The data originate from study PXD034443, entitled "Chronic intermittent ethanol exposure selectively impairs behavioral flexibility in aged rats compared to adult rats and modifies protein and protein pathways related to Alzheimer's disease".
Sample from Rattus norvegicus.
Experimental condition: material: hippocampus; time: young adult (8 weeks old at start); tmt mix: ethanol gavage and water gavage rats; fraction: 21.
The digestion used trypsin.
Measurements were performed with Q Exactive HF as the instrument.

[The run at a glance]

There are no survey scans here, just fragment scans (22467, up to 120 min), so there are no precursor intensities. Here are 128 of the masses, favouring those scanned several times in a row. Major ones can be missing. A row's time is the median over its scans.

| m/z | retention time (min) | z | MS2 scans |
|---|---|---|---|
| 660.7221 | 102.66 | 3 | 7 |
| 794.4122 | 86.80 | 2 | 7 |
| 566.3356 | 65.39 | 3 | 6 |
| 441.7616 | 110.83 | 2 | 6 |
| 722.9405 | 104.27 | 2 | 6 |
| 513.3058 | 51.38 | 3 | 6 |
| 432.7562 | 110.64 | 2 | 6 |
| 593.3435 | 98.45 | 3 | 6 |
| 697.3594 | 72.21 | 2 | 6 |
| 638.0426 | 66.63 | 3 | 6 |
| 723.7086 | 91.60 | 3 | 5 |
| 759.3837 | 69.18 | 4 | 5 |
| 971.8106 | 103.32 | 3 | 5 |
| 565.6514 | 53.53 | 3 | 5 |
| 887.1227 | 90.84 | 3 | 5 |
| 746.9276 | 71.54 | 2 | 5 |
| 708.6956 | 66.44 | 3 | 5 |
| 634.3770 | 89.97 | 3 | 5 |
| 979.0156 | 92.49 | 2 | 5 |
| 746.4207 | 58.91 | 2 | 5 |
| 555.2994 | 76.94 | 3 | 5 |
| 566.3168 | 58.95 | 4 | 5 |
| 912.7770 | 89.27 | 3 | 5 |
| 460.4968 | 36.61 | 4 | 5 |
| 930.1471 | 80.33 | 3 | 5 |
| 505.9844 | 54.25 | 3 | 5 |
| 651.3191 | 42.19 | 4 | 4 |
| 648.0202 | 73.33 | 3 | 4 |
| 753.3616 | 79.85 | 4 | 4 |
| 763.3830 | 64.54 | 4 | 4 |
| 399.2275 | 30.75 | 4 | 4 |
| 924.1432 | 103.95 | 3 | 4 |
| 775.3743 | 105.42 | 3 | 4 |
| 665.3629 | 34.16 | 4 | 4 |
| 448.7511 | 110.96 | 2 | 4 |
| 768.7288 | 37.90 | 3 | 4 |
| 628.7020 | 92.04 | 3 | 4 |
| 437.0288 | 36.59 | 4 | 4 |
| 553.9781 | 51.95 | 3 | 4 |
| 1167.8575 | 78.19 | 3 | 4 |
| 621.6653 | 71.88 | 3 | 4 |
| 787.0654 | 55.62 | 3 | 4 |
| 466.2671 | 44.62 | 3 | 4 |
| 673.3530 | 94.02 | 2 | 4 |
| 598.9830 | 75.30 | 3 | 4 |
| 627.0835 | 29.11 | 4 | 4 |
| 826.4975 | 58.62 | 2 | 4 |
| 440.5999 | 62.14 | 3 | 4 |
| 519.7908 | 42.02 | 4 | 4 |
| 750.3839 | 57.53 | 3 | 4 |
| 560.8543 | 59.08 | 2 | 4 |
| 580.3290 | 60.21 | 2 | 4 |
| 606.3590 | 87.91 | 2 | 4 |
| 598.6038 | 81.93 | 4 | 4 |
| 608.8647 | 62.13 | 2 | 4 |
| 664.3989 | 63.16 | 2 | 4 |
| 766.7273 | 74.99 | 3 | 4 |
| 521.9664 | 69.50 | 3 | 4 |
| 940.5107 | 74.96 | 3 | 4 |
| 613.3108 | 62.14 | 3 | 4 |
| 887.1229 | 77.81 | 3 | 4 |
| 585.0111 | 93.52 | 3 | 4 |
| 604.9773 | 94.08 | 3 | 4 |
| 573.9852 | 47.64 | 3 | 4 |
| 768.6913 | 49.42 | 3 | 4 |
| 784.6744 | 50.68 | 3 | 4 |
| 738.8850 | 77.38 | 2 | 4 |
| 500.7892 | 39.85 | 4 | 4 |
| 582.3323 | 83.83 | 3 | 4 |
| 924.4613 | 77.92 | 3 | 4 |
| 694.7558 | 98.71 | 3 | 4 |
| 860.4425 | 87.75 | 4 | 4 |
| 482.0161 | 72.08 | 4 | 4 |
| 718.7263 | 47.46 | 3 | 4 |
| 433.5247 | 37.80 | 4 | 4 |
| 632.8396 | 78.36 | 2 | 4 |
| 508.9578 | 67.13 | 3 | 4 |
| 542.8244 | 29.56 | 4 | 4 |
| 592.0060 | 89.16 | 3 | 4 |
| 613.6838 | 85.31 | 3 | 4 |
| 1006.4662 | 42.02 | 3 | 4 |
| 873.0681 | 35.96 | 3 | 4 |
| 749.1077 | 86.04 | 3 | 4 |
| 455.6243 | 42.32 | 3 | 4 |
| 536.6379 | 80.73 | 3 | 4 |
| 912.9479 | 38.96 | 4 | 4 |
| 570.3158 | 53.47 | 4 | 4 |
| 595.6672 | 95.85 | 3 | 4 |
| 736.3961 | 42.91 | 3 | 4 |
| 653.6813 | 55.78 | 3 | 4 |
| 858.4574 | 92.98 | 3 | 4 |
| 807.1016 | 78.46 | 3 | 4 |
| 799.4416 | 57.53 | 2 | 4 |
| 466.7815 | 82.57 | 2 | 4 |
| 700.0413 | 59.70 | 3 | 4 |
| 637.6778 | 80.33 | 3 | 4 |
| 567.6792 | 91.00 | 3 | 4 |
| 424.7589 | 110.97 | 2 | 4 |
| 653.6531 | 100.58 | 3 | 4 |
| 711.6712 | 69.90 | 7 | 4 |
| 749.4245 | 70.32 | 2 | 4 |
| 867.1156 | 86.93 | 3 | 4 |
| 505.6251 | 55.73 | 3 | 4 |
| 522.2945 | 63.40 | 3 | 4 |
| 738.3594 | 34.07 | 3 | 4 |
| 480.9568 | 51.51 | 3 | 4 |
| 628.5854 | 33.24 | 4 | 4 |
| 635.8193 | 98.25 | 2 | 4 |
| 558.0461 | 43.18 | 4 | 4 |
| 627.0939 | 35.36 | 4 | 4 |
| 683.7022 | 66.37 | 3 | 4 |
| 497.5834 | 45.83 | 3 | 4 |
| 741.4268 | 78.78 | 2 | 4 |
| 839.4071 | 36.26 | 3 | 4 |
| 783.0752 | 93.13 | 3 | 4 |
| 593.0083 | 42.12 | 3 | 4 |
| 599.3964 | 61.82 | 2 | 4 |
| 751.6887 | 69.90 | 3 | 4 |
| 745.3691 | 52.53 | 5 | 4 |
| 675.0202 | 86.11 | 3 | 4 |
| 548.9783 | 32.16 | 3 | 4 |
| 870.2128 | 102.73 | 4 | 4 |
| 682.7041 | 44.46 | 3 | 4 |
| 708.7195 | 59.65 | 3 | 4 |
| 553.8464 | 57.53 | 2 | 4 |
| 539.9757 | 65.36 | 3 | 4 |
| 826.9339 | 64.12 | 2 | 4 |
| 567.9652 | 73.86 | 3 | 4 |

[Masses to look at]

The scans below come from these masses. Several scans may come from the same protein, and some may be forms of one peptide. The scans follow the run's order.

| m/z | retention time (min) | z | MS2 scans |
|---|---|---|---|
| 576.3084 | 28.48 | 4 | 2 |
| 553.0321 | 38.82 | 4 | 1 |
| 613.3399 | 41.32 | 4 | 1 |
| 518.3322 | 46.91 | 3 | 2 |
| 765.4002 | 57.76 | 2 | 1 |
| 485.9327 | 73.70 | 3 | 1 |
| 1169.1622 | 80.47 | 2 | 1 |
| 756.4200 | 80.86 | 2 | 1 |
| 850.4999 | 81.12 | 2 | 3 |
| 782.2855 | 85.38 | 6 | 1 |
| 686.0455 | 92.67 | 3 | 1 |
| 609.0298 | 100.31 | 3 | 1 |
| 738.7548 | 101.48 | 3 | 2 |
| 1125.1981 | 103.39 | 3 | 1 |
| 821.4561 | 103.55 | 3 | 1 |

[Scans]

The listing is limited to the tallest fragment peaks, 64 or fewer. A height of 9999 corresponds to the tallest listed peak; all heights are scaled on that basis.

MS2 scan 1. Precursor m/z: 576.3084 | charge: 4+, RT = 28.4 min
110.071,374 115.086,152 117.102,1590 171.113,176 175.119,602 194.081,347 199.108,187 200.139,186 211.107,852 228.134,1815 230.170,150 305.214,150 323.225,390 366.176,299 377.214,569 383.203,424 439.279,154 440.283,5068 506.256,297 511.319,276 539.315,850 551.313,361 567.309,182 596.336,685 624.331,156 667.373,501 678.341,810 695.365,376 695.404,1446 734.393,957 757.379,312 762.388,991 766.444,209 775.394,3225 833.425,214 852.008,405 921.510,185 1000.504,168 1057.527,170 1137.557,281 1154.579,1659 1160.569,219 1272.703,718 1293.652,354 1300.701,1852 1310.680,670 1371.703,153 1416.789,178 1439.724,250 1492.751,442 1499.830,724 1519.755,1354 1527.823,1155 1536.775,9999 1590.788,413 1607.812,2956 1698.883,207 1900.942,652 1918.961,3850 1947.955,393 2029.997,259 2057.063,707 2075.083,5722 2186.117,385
Fragment annotation:
  1536.775 y14
  775.394 y7
  1607.812 y15
  1154.579 y11
  695.404 b3
  1519.755 y14-17
  1527.823 b11
  678.341 y6
  1499.830 a11
  1310.680 y12
  175.119 y1
  377.214 y3
  383.203 internal PER
  1590.788 y15-17
  1293.652 y12-17
  757.379 y7-18
  506.256 y4
  1137.557 y11-17
  1439.724 y13
  766.444 b4
  199.108 internal PT
  171.113 internal PT-28
  1057.527 y10
  1000.504 y9
  305.214 intact tag
Top hit: (+304.21)-VQYAPERPGPQPTAETTR
Posterior probability: 0.99
Other candidates: -
From: Beta-arrestin-1 (Arrb1, P29066)

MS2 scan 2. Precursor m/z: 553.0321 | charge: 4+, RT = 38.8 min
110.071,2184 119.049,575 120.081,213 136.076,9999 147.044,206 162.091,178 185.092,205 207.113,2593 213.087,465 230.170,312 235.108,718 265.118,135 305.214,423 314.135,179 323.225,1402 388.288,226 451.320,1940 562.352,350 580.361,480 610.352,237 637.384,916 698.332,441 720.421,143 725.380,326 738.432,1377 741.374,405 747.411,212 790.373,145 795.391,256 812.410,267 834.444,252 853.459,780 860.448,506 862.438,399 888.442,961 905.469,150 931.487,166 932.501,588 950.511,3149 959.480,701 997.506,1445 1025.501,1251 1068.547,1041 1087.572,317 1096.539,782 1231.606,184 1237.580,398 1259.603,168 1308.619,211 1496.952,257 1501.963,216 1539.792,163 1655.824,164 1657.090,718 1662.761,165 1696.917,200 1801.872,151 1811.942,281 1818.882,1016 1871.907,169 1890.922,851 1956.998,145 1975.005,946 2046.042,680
Fragment annotation:
  136.076 immonium Y
  950.511 y6
  207.113 internal AY-28
  110.071 immonium H
  451.320 y1
  738.432 y4
  637.384 y3
  853.459 y5
  235.108 internal AY
  932.501 y6-18
  580.361 y2
  213.087 internal PD
  305.214 intact tag
  562.352 y2-18
  1087.572 y7
  120.081 immonium F
  185.092 internal PD-28
  1231.606 a8
  314.135 internal PDT
  1259.603 b8
  720.421 y4-18
Top hit: (+304.21)-YAYDSAFHPDTGEK(+304.21)
Posterior probability: 0.98
Other candidates: -
From: Sideroflexin-1 (Sfxn1, Q63965)

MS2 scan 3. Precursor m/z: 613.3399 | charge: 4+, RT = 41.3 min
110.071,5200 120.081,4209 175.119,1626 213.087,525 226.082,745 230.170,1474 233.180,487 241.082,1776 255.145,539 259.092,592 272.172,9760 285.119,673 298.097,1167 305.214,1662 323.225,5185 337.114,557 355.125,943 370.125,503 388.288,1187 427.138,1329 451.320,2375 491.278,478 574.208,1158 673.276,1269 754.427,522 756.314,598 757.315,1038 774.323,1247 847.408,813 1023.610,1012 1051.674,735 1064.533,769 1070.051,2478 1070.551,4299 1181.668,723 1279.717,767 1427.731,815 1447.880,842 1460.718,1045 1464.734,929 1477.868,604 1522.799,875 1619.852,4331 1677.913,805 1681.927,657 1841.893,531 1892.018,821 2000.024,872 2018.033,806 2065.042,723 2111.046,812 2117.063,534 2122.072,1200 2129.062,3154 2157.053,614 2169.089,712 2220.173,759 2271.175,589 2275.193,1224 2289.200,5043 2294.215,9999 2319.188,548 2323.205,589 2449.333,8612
Fragment annotation:
  451.320 y1
  305.214 intact tag
  1023.610 y6
  2000.024 b12
  1427.731 b7
  1181.668 b5
  754.427 y4
  491.278 b2
Top hit: (+304.21)-ADK(+304.21)EEMN(+0.98)RLSTDK(+304.21)
Posterior probability: 0.50
Other candidates: -
From: V-type proton ATPase subunit C 1 (Atp6v1c1, Q5FVI6), if the peptide is right

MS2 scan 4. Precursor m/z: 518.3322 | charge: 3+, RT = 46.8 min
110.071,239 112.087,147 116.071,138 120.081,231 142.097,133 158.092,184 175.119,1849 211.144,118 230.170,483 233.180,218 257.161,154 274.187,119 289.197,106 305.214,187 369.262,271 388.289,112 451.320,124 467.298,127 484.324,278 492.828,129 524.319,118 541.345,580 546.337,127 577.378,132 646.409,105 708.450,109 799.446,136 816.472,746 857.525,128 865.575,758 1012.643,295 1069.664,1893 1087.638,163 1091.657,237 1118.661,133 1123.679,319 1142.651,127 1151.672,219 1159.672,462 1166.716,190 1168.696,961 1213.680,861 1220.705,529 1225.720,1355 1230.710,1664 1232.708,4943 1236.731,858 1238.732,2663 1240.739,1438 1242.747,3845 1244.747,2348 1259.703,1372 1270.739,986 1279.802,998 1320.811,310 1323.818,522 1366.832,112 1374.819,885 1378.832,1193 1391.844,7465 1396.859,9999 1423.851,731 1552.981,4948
Fragment annotation:
  1552.981 precursor
  1069.664 b4
  175.119 y1
  1279.802 b6
  865.575 b2
  816.472 y7
  541.345 y5
  1012.643 b3
  484.324 y4
  369.262 b1^2
  120.081 immonium F
  1166.716 b5
  305.214 intact tag
  158.092 y1-17
  257.161 y2-17
  112.087 immonium R-17
  799.446 y7-17
  467.298 y4-17
  274.187 y2
  524.319 y5-17
Top hit: (+304.21)-K(+304.21)QFGPLVR
Posterior probability: 0.90
Other candidates: -
From: V-type proton ATPase subunit C 1 (Atp6v1c1, Q5FVI6)

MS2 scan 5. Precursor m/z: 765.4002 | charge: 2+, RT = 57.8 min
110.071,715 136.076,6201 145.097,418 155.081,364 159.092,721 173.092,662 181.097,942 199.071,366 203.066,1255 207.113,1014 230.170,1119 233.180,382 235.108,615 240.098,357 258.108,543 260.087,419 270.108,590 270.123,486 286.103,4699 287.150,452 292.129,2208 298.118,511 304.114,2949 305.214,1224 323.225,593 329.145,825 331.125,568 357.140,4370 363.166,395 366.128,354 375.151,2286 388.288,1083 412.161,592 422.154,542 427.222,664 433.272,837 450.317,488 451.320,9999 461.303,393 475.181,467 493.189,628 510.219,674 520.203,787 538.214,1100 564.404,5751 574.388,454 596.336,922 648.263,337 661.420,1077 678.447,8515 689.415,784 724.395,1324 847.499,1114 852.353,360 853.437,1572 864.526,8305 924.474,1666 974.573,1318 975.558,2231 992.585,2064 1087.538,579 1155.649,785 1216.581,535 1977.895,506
Fragment annotation:
  451.320 y1
  678.447 y3
  864.526 y4
  136.076 immonium Y
  564.404 y2
  286.103 b3-18
  357.140 b4-18
  304.114 b3
  375.151 b4
  975.558 y5-17
  292.129 internal YQ
  992.585 y5
  203.066 b2
  305.214 intact tag
  847.499 y4-17
  538.214 b5
  661.420 y3-17
  207.113 internal AY-28
  520.203 b5-18
  1155.649 y6
  159.092 immonium W
  510.219 a5
  173.092 internal TA
  235.108 internal AY
  145.097 internal TA-28
  363.166 internal AYQ
  155.081 internal TA-18
  852.353 b7
  648.263 b6-18
Top hit: SDTAYQWNLK(+304.21)
Posterior probability: 0.99
Other candidates: -
From: Oligodendrocyte-myelin glycoprotein (Omg, F7EYB9)

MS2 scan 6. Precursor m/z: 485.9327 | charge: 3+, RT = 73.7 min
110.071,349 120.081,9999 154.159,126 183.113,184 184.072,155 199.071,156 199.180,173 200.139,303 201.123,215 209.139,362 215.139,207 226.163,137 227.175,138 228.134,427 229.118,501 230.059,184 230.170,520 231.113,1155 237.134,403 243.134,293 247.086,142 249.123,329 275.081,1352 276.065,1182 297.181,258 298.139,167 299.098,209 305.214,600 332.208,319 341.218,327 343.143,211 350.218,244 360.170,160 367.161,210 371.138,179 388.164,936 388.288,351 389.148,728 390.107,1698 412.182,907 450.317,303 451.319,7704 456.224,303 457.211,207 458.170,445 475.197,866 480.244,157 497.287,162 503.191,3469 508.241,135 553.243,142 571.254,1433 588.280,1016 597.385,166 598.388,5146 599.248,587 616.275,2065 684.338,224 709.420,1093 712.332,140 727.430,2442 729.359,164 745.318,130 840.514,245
Fragment annotation:
  120.081 immonium F
  451.319 y1
  598.388 y2
  503.191 b4
  727.430 y3
  616.275 b5
  390.107 internal DC(+57.02)N
  275.081 internal C(+57.02)N
  276.065 internal DC(+57.02)
  709.420 y3-18
  588.280 a5
  388.164 internal C(+57.02)NL
  475.197 a4
  389.148 b3
  305.214 intact tag
  599.248 b5-17
  229.118 b2
  228.134 internal NL
  341.218 internal NLL
  200.139 internal NL-28
  243.134 internal LE
  840.514 y4
  201.123 a2
  215.139 internal LE-28
  371.138 b3-18
  199.180 internal LL-28
  729.359 b6
  247.086 internal C(+57.02)N-28
  712.332 b6-17
  227.175 internal LL
  226.163 y1^2
Top hit: IDC(+57.02)NLLEFK(+304.21)
Posterior probability: 0.99
Other candidates: -
From: V-type proton ATPase subunit C 1 (Atp6v1c1, Q5FVI6)

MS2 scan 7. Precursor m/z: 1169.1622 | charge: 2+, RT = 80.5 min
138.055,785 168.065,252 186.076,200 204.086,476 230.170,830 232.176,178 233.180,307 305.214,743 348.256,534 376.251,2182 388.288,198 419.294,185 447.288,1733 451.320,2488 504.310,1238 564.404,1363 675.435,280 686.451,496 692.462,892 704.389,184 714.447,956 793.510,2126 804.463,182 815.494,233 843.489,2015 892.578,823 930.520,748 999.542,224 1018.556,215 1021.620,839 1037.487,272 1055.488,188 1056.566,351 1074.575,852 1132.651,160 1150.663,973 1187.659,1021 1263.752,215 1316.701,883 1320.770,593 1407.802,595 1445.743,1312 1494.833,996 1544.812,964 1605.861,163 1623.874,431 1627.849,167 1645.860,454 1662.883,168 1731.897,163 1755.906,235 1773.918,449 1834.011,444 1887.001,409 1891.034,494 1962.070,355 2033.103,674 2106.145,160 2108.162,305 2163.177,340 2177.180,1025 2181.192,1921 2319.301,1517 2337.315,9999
Fragment annotation:
  2337.315 precursor
  451.320 y1
  376.251 b1
  793.510 y4
  843.489 b6
  447.288 b2
  564.404 y2
  1445.743 b12
  504.310 b3
  1187.659 b10
  1494.833 y11
  1150.663 y7
  1544.812 b13
  714.447 b5
  692.462 y3
  1316.701 b11
  1074.575 b9
  1021.620 y6
  892.578 y5
  930.520 b7
  305.214 intact tag
  1407.802 y10
  1320.770 y9
  348.256 a1
  686.451 a5
  1891.034 y15
  1645.860 b14
  1773.918 b15
  1834.011 y14
  1623.874 y12
  1887.001 b16
  1962.070 y16
  1056.566 b9-18
  675.435 y3-17
  1755.906 b15-18
  815.494 a6
  999.542 b8-18
  1263.752 y8
  419.294 a2
  1627.849 b14-18
  1605.861 y12-18
  1132.651 y7-18
Top hit: (+304.21)-AAGPLESSGIEEVTQLK(+304.21)
Posterior probability: 0.99
Other candidates: -
From: Ribosome-binding protein 1 (Rrbp1, F1M853)

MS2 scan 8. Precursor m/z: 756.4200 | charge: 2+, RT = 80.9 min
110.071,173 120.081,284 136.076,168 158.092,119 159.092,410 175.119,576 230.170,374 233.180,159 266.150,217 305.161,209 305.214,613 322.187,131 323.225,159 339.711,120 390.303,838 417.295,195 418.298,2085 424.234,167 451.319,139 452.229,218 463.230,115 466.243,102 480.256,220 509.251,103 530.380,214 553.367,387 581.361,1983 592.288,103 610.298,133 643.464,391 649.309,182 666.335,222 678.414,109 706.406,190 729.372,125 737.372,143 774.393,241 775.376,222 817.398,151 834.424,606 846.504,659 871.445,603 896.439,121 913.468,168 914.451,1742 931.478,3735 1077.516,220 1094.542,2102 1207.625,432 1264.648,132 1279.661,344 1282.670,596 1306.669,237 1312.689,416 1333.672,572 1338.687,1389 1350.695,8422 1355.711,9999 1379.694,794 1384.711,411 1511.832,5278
Fragment annotation:
  1511.832 precursor
  931.478 y8
  1094.542 y9
  418.298 b1
  581.361 b2
  914.451 y8-17
  390.303 a1
  846.504 b5
  305.214 intact tag
  834.424 y7
  175.119 y1
  159.092 immonium W
  553.367 a2
  120.081 immonium F
  666.335 y5
  1077.516 y9-17
  480.256 y4
  452.229 internal PPAW
  266.150 internal PPA
  305.161 y2-17
  649.309 y5-17
  913.468 y8-18
  136.076 immonium Y
  817.398 y7-17
  737.372 y6
  610.298 internal PPAWGT
  322.187 y2
  158.092 y1-17
  463.230 y4-17
  678.414 b3
  509.251 internal PPAWG
  466.243 y8^2
Top hit: (+304.21)-LYPPAWGTFR
Posterior probability: 0.99
Other candidates: -
From: Cytochrome P450, family 46, subfamily a, polypeptide 1 (Cyp46a1, A0ABK0LFA2)

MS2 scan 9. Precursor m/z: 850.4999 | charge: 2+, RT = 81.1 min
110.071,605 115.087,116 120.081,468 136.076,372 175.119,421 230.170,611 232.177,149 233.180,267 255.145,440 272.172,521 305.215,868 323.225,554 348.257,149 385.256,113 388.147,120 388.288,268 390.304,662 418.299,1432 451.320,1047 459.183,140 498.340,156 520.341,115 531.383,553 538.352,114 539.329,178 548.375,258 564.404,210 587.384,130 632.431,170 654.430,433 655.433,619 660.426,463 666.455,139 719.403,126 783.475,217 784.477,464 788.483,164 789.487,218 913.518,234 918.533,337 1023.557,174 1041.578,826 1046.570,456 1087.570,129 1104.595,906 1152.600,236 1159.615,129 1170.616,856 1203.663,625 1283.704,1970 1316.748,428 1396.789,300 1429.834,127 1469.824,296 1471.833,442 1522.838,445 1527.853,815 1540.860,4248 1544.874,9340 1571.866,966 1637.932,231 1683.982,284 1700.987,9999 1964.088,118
Fragment annotation:
  418.299 b1
  305.215 intact tag
  390.304 a1
  531.383 b2
  272.172 y2
  660.426 b3
  1046.570 b6
  255.145 y2-17
  654.430 y6
  175.119 y1
  1152.600 y10-17
  783.475 y7
  1023.557 y9-17
  632.431 a3
  788.483 b4
  498.340 y4
  385.256 y3
Top hit: (+304.21)-ILEQEEGVLLPR
Posterior probability: 0.90
Other candidates: -
From: 5-oxoprolinase (Oplah, P97608)

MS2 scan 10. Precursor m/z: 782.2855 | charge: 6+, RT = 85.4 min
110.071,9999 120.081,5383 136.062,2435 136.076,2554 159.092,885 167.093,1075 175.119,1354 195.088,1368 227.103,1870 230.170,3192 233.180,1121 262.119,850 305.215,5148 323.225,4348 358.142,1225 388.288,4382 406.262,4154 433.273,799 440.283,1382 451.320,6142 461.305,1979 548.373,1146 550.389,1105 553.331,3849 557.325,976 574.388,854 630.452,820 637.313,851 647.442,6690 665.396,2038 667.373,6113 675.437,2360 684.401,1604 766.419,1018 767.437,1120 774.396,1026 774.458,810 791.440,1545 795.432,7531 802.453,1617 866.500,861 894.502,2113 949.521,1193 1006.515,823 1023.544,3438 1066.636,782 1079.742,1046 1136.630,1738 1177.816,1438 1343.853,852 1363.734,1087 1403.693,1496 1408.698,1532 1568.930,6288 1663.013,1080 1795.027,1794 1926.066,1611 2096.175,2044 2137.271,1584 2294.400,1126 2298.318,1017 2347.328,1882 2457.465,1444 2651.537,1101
Fragment annotation: none
Top hit: unidentified

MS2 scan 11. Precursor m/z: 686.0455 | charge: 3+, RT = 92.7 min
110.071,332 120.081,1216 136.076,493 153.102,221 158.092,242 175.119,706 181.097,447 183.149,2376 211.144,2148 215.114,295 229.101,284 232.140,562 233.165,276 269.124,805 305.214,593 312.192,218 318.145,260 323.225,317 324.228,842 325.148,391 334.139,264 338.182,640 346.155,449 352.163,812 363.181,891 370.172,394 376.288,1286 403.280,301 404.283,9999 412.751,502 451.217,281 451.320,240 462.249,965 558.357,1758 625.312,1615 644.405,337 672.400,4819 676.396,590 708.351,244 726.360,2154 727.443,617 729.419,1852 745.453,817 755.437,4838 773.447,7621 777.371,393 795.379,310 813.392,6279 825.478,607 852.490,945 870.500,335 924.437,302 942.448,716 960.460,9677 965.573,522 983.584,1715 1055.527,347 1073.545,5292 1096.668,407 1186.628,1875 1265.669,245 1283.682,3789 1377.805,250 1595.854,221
Fragment annotation:
  404.283 b1
  960.460 y8
  773.447 b5
  813.392 y7
  1073.545 y9
  755.437 b5-18
  672.400 b4
  1283.682 y11
  183.149 internal PL-28
  726.360 y6
  211.144 internal PL
  1186.628 y10
  558.357 b3
  983.584 b7
  625.312 y5
  376.288 a1
  120.081 immonium F
  462.249 y4
  852.490 b6-18
  363.181 y3
  324.228 internal PLL
  745.453 a5
  269.124 internal PGN
  942.448 y8-18
  175.119 y1
  305.214 intact tag
  232.140 y2
  965.573 b7-18
  136.076 immonium Y
  346.155 y3-17
  1096.668 b8
  370.172 internal PGNT
  1055.527 y9-18
  644.405 a4
  870.500 b6
  795.379 y7-18
  215.114 y2-17
  451.217 internal STYV
  1265.669 y11-18
  708.351 y6-18
  158.092 y1-17
  312.192 internal TPL
Top hit: (+304.21)-VPGNTPLLFSTYVMGR
Posterior probability: 0.99
Other candidates: -
From: Cytochrome P450, family 46, subfamily a, polypeptide 1 (Cyp46a1, A0ABK0LFA2)

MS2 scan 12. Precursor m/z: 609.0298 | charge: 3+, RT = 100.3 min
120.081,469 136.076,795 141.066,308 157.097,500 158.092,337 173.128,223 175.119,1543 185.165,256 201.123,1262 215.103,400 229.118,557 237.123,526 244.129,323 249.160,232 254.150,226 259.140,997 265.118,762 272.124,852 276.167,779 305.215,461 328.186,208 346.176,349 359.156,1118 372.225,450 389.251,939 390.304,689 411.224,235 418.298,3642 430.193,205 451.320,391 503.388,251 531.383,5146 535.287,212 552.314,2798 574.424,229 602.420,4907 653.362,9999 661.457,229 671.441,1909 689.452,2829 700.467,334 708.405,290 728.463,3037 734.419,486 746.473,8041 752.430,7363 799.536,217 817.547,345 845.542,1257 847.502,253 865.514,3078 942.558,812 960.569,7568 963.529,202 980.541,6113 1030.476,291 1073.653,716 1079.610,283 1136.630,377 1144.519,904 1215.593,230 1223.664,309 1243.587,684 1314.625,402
Fragment annotation:
  653.362 y5
  746.473 b5
  960.569 b7
  752.430 y6
  980.541 y8
  531.383 b2
  602.420 b3
  418.298 b1
  865.514 y7
  728.463 b5-18
  689.452 b4
  552.314 y4
  671.441 b4-18
  175.119 y1
  201.123 internal VT
  845.542 b6
  359.156 internal SGVD
  259.140 y2-17
  389.251 y3
  272.124 internal GVD
  942.558 b7-18
  136.076 immonium Y
  276.167 y2
  265.118 internal TY
  1073.653 b8
  390.304 a1
  229.118 internal DL
  237.123 internal TY-28
  157.097 internal GV
  734.419 y6-18
  305.215 intact tag
  372.225 y3-17
  215.103 internal VD
  1136.630 y10
  817.547 a6
  158.092 y1-17
  244.129 internal SGV
  1223.664 y11
  1079.610 y9
  847.502 y7-18
  503.388 a2
  574.424 a3
  661.457 a4
  173.128 internal VT-28
  535.287 y4-17
  328.186 internal VDL
Top hit: (+304.21)-LLASGVDLVTYITR
Posterior probability: 0.99
Other candidates: -
From: V-type proton ATPase subunit C 1 (Atp6v1c1, Q5FVI6)

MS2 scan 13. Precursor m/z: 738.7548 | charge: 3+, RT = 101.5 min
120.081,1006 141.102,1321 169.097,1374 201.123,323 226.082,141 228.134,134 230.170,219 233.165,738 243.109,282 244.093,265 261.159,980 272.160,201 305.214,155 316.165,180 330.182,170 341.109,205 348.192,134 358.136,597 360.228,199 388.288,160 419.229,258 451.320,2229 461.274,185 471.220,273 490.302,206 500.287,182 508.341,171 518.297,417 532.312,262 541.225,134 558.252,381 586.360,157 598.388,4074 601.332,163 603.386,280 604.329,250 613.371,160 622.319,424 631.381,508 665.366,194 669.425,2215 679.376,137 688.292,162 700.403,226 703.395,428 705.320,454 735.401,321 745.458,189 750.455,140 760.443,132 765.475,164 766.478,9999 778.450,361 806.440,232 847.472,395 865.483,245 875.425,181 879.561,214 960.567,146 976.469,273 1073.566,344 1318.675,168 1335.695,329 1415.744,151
Fragment annotation:
  766.478 y4
  598.388 y2
  451.320 y1
  669.425 y3
  169.097 internal PA
  141.102 internal PA-28
  120.081 immonium F
  261.159 b2
  233.165 a2
  358.136 internal NQD
  631.381 b6
  518.297 b5
  847.472 b8-18
  778.450 b7
  1335.695 b12
  201.123 internal VT
  243.109 internal NQ
  603.386 a6
  471.220 internal LNQD
  244.093 internal QD
  419.229 internal TGLF
  865.483 b8
  879.561 y5
  490.302 a5
  272.160 internal TGL
  360.228 b3
  461.274 b4
  500.287 b5-18
  316.165 internal PAF
  330.182 internal FVT-18
  1318.675 b12-17
  613.371 b6-18
  305.214 intact tag
  750.455 a7
  348.192 internal FVT
  228.134 internal LN
  760.443 b7-18
Top hit: LFVTGLFSLNQDIPAFK(+304.21)
Posterior probability: 0.99
Other candidates: -
From: Exportin-1 (Xpo1, Q80U96)

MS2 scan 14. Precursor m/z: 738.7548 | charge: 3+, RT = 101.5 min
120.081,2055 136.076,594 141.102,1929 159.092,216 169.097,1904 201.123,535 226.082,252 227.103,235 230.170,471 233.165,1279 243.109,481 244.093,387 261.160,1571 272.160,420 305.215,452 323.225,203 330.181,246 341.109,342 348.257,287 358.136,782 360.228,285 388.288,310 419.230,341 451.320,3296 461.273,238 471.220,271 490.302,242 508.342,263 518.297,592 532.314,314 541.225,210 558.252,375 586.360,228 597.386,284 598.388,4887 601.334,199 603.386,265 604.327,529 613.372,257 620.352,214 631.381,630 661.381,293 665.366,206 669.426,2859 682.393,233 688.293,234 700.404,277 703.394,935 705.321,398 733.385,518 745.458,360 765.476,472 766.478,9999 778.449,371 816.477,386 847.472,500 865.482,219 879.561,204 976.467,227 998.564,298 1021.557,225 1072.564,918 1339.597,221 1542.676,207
The same precursor as scan 13 and at about the same time. Shared peaks include that scan's b6, b7, b8, y1, y2, y3, y4 and y5.
Fragment annotation:
  766.478 y4
  598.388 y2
  451.320 y1
  669.426 y3
  120.081 immonium F
  141.102 internal PA-28
  169.097 internal PA
  261.160 b2
  233.165 a2
  358.136 internal NQD
  631.381 b6
  518.297 b5
  201.123 internal VT
  847.472 b8-18
  243.109 internal NQ
  305.215 intact tag
  272.160 internal TGL
  244.093 internal QD
  778.449 b7
  419.230 internal TGLF
  360.228 b3
  471.220 internal LNQD
  603.386 a6
  613.372 b6-18
  490.302 a5
  461.273 b4
  865.482 b8
  879.561 y5
Top hit: LFVTGLFSLNQDIPAFK(+304.21)
Posterior probability: 0.99
Other candidates: -
From: Exportin-1 (Xpo1, Q80U96)

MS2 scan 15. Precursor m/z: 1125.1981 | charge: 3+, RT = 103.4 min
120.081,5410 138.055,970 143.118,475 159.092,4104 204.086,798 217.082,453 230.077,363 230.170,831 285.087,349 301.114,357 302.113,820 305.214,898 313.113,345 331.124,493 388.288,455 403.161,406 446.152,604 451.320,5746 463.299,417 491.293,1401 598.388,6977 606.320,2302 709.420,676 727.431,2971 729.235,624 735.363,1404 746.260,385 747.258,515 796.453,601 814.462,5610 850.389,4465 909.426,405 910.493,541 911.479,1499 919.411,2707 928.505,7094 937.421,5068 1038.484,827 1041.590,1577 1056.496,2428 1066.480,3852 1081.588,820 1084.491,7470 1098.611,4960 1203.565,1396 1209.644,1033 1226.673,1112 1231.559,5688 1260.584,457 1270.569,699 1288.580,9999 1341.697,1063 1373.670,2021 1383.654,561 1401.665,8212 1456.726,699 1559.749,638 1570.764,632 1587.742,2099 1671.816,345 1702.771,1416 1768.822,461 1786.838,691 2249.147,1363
Fragment annotation:
  1288.580 b8
  1401.665 b9
  1084.491 b6
  928.505 y5
  598.388 y2
  451.320 y1
  1231.559 b7
  814.462 y4
  120.081 immonium F
  937.421 b5
  1098.611 y7
  850.389 b4
  159.092 immonium W
  1066.480 b6-18
  727.431 y3
  919.411 b5-18
  1056.496 a6
  606.320 b2
  1587.742 b10
  1373.670 a9
  1041.590 y6
  911.479 y5-17
  1702.771 b11
  735.363 b3
  491.293 b1
  1203.565 a7
  1226.673 y8
  1341.697 y9
  1209.644 y8-17
  305.214 intact tag
  302.113 internal WD
  1081.588 y7-17
  1270.569 b8-18
  1456.726 y10
  1786.838 y13
  709.420 y3-18
  1559.749 a10
  1570.764 y11
  446.152 internal DTND
  796.453 y4-18
  1383.654 b9-18
  910.493 y5-18
  331.124 internal DTN
  1768.822 y13-18
  1260.584 a8
  217.082 internal DT
  463.299 a1
  403.161 internal WDT
  909.426 a5
  230.077 internal ND
  301.114 internal DQG
  1671.816 y12
  313.113 internal DTN-18
Top hit: (+304.21)-WDEDSFFGLWDTNDDQGLNSEFK(+304.21)
Posterior probability: 0.99
Other candidates: -
From: YLP motif-containing protein 1 (Ylpm1, P0CB49)

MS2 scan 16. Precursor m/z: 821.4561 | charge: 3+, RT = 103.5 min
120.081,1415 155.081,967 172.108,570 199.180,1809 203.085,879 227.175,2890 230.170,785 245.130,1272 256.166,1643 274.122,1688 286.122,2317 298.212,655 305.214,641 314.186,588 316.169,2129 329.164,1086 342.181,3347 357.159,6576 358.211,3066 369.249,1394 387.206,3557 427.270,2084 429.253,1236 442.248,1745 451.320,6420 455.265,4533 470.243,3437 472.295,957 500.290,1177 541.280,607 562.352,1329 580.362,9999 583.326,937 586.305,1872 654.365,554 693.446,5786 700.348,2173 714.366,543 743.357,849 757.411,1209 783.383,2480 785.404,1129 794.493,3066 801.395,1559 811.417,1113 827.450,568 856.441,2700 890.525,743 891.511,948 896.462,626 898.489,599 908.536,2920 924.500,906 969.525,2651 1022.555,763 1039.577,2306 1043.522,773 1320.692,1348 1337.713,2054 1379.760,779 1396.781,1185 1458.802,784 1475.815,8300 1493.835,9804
Fragment annotation:
  580.362 y2
  1493.835 y10
  1475.815 y10-18
  357.159 internal APGM
  451.320 y1
  693.446 y3
  455.265 internal IPPF
  387.206 internal LMAA
  470.243 internal PGMAI
  342.181 internal PPF
  358.211 b3
  794.493 y4
  908.536 y5
  227.175 b2
  856.441 b9
  969.525 b10
  286.122 internal PGM
  1039.577 y6
  700.348 internal PPFIMN
  316.169 internal LMA
  586.305 internal PPFIM
  199.180 a2
  274.122 internal MAA
  120.081 immonium F
  562.352 y2-18
  245.130 internal LM
  429.253 b4
  757.411 a8
  1396.781 y9
  500.290 b5
  785.404 b8
  155.081 internal PG
  472.295 a5
  891.511 y5-17
  924.500 y14-18^2
  203.085 internal MA
  1379.760 y9-17
  1022.555 y6-17
  890.525 y5-18
  305.214 intact tag
  654.365 b7
Top hit: ILMAAPGMAIPPFIMNTLEK(+304.21)
Posterior probability: 0.99
Other candidates: -
From: Sideroflexin-1 (Sfxn1, Q63965)

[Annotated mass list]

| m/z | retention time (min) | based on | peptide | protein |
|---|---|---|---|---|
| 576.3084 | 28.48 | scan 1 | (+304.21)-VQYAPERPGPQPTAETTR | Arrb1 |
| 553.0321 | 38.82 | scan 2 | (+304.21)-YAYDSAFHPDTGEK(+304.21) | Sfxn1 |
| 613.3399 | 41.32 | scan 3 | (+304.21)-ADK(+304.21)EEMN(+0.98)RLSTDK(+304.21) (uncertain) | Atp6v1c1, if the peptide is right |
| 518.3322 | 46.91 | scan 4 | (+304.21)-K(+304.21)QFGPLVR | Atp6v1c1 |
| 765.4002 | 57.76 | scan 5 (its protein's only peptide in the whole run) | SDTAYQWNLK(+304.21) | Omg (rests on one peptide) |
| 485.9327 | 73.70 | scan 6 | IDC(+57.02)NLLEFK(+304.21) | Atp6v1c1 |
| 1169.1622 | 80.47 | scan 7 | (+304.21)-AAGPLESSGIEEVTQLK(+304.21) | Rrbp1 |
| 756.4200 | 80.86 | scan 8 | (+304.21)-LYPPAWGTFR | Cyp46a1 |
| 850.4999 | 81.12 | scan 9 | (+304.21)-ILEQEEGVLLPR | Oplah |
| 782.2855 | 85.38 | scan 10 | not assigned | - |
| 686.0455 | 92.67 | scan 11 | (+304.21)-VPGNTPLLFSTYVMGR | Cyp46a1 |
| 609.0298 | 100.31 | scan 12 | (+304.21)-LLASGVDLVTYITR | Atp6v1c1 |
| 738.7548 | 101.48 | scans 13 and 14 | LFVTGLFSLNQDIPAFK(+304.21) | Xpo1 |
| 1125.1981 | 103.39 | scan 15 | (+304.21)-WDEDSFFGLWDTNDDQGLNSEFK(+304.21) | Ylpm1 |
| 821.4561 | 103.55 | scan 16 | ILMAAPGMAIPPFIMNTLEK(+304.21) | Sfxn1 |

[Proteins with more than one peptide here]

- Scans 2 and 16: 2 peptides of Sideroflexin-1 (Sfxn1, Q63965). These scans cover residues 73-86 and 234-253 of its 322 residues.
- Scans 4, 6 and 12: 3 peptides of V-type proton ATPase subunit C 1 (Atp6v1c1, Q5FVI6). These scans cover residues 91-104, 274-281 and 374-382 of its 382 residues. Scan 3 may belong here too.
- Scans 8 and 11: 2 peptides of Cytochrome P450, family 46, subfamily a, polypeptide 1 (Cyp46a1, A0ABK0LFA2). These scans cover residues 363-372 and 385-400 of its 507 residues.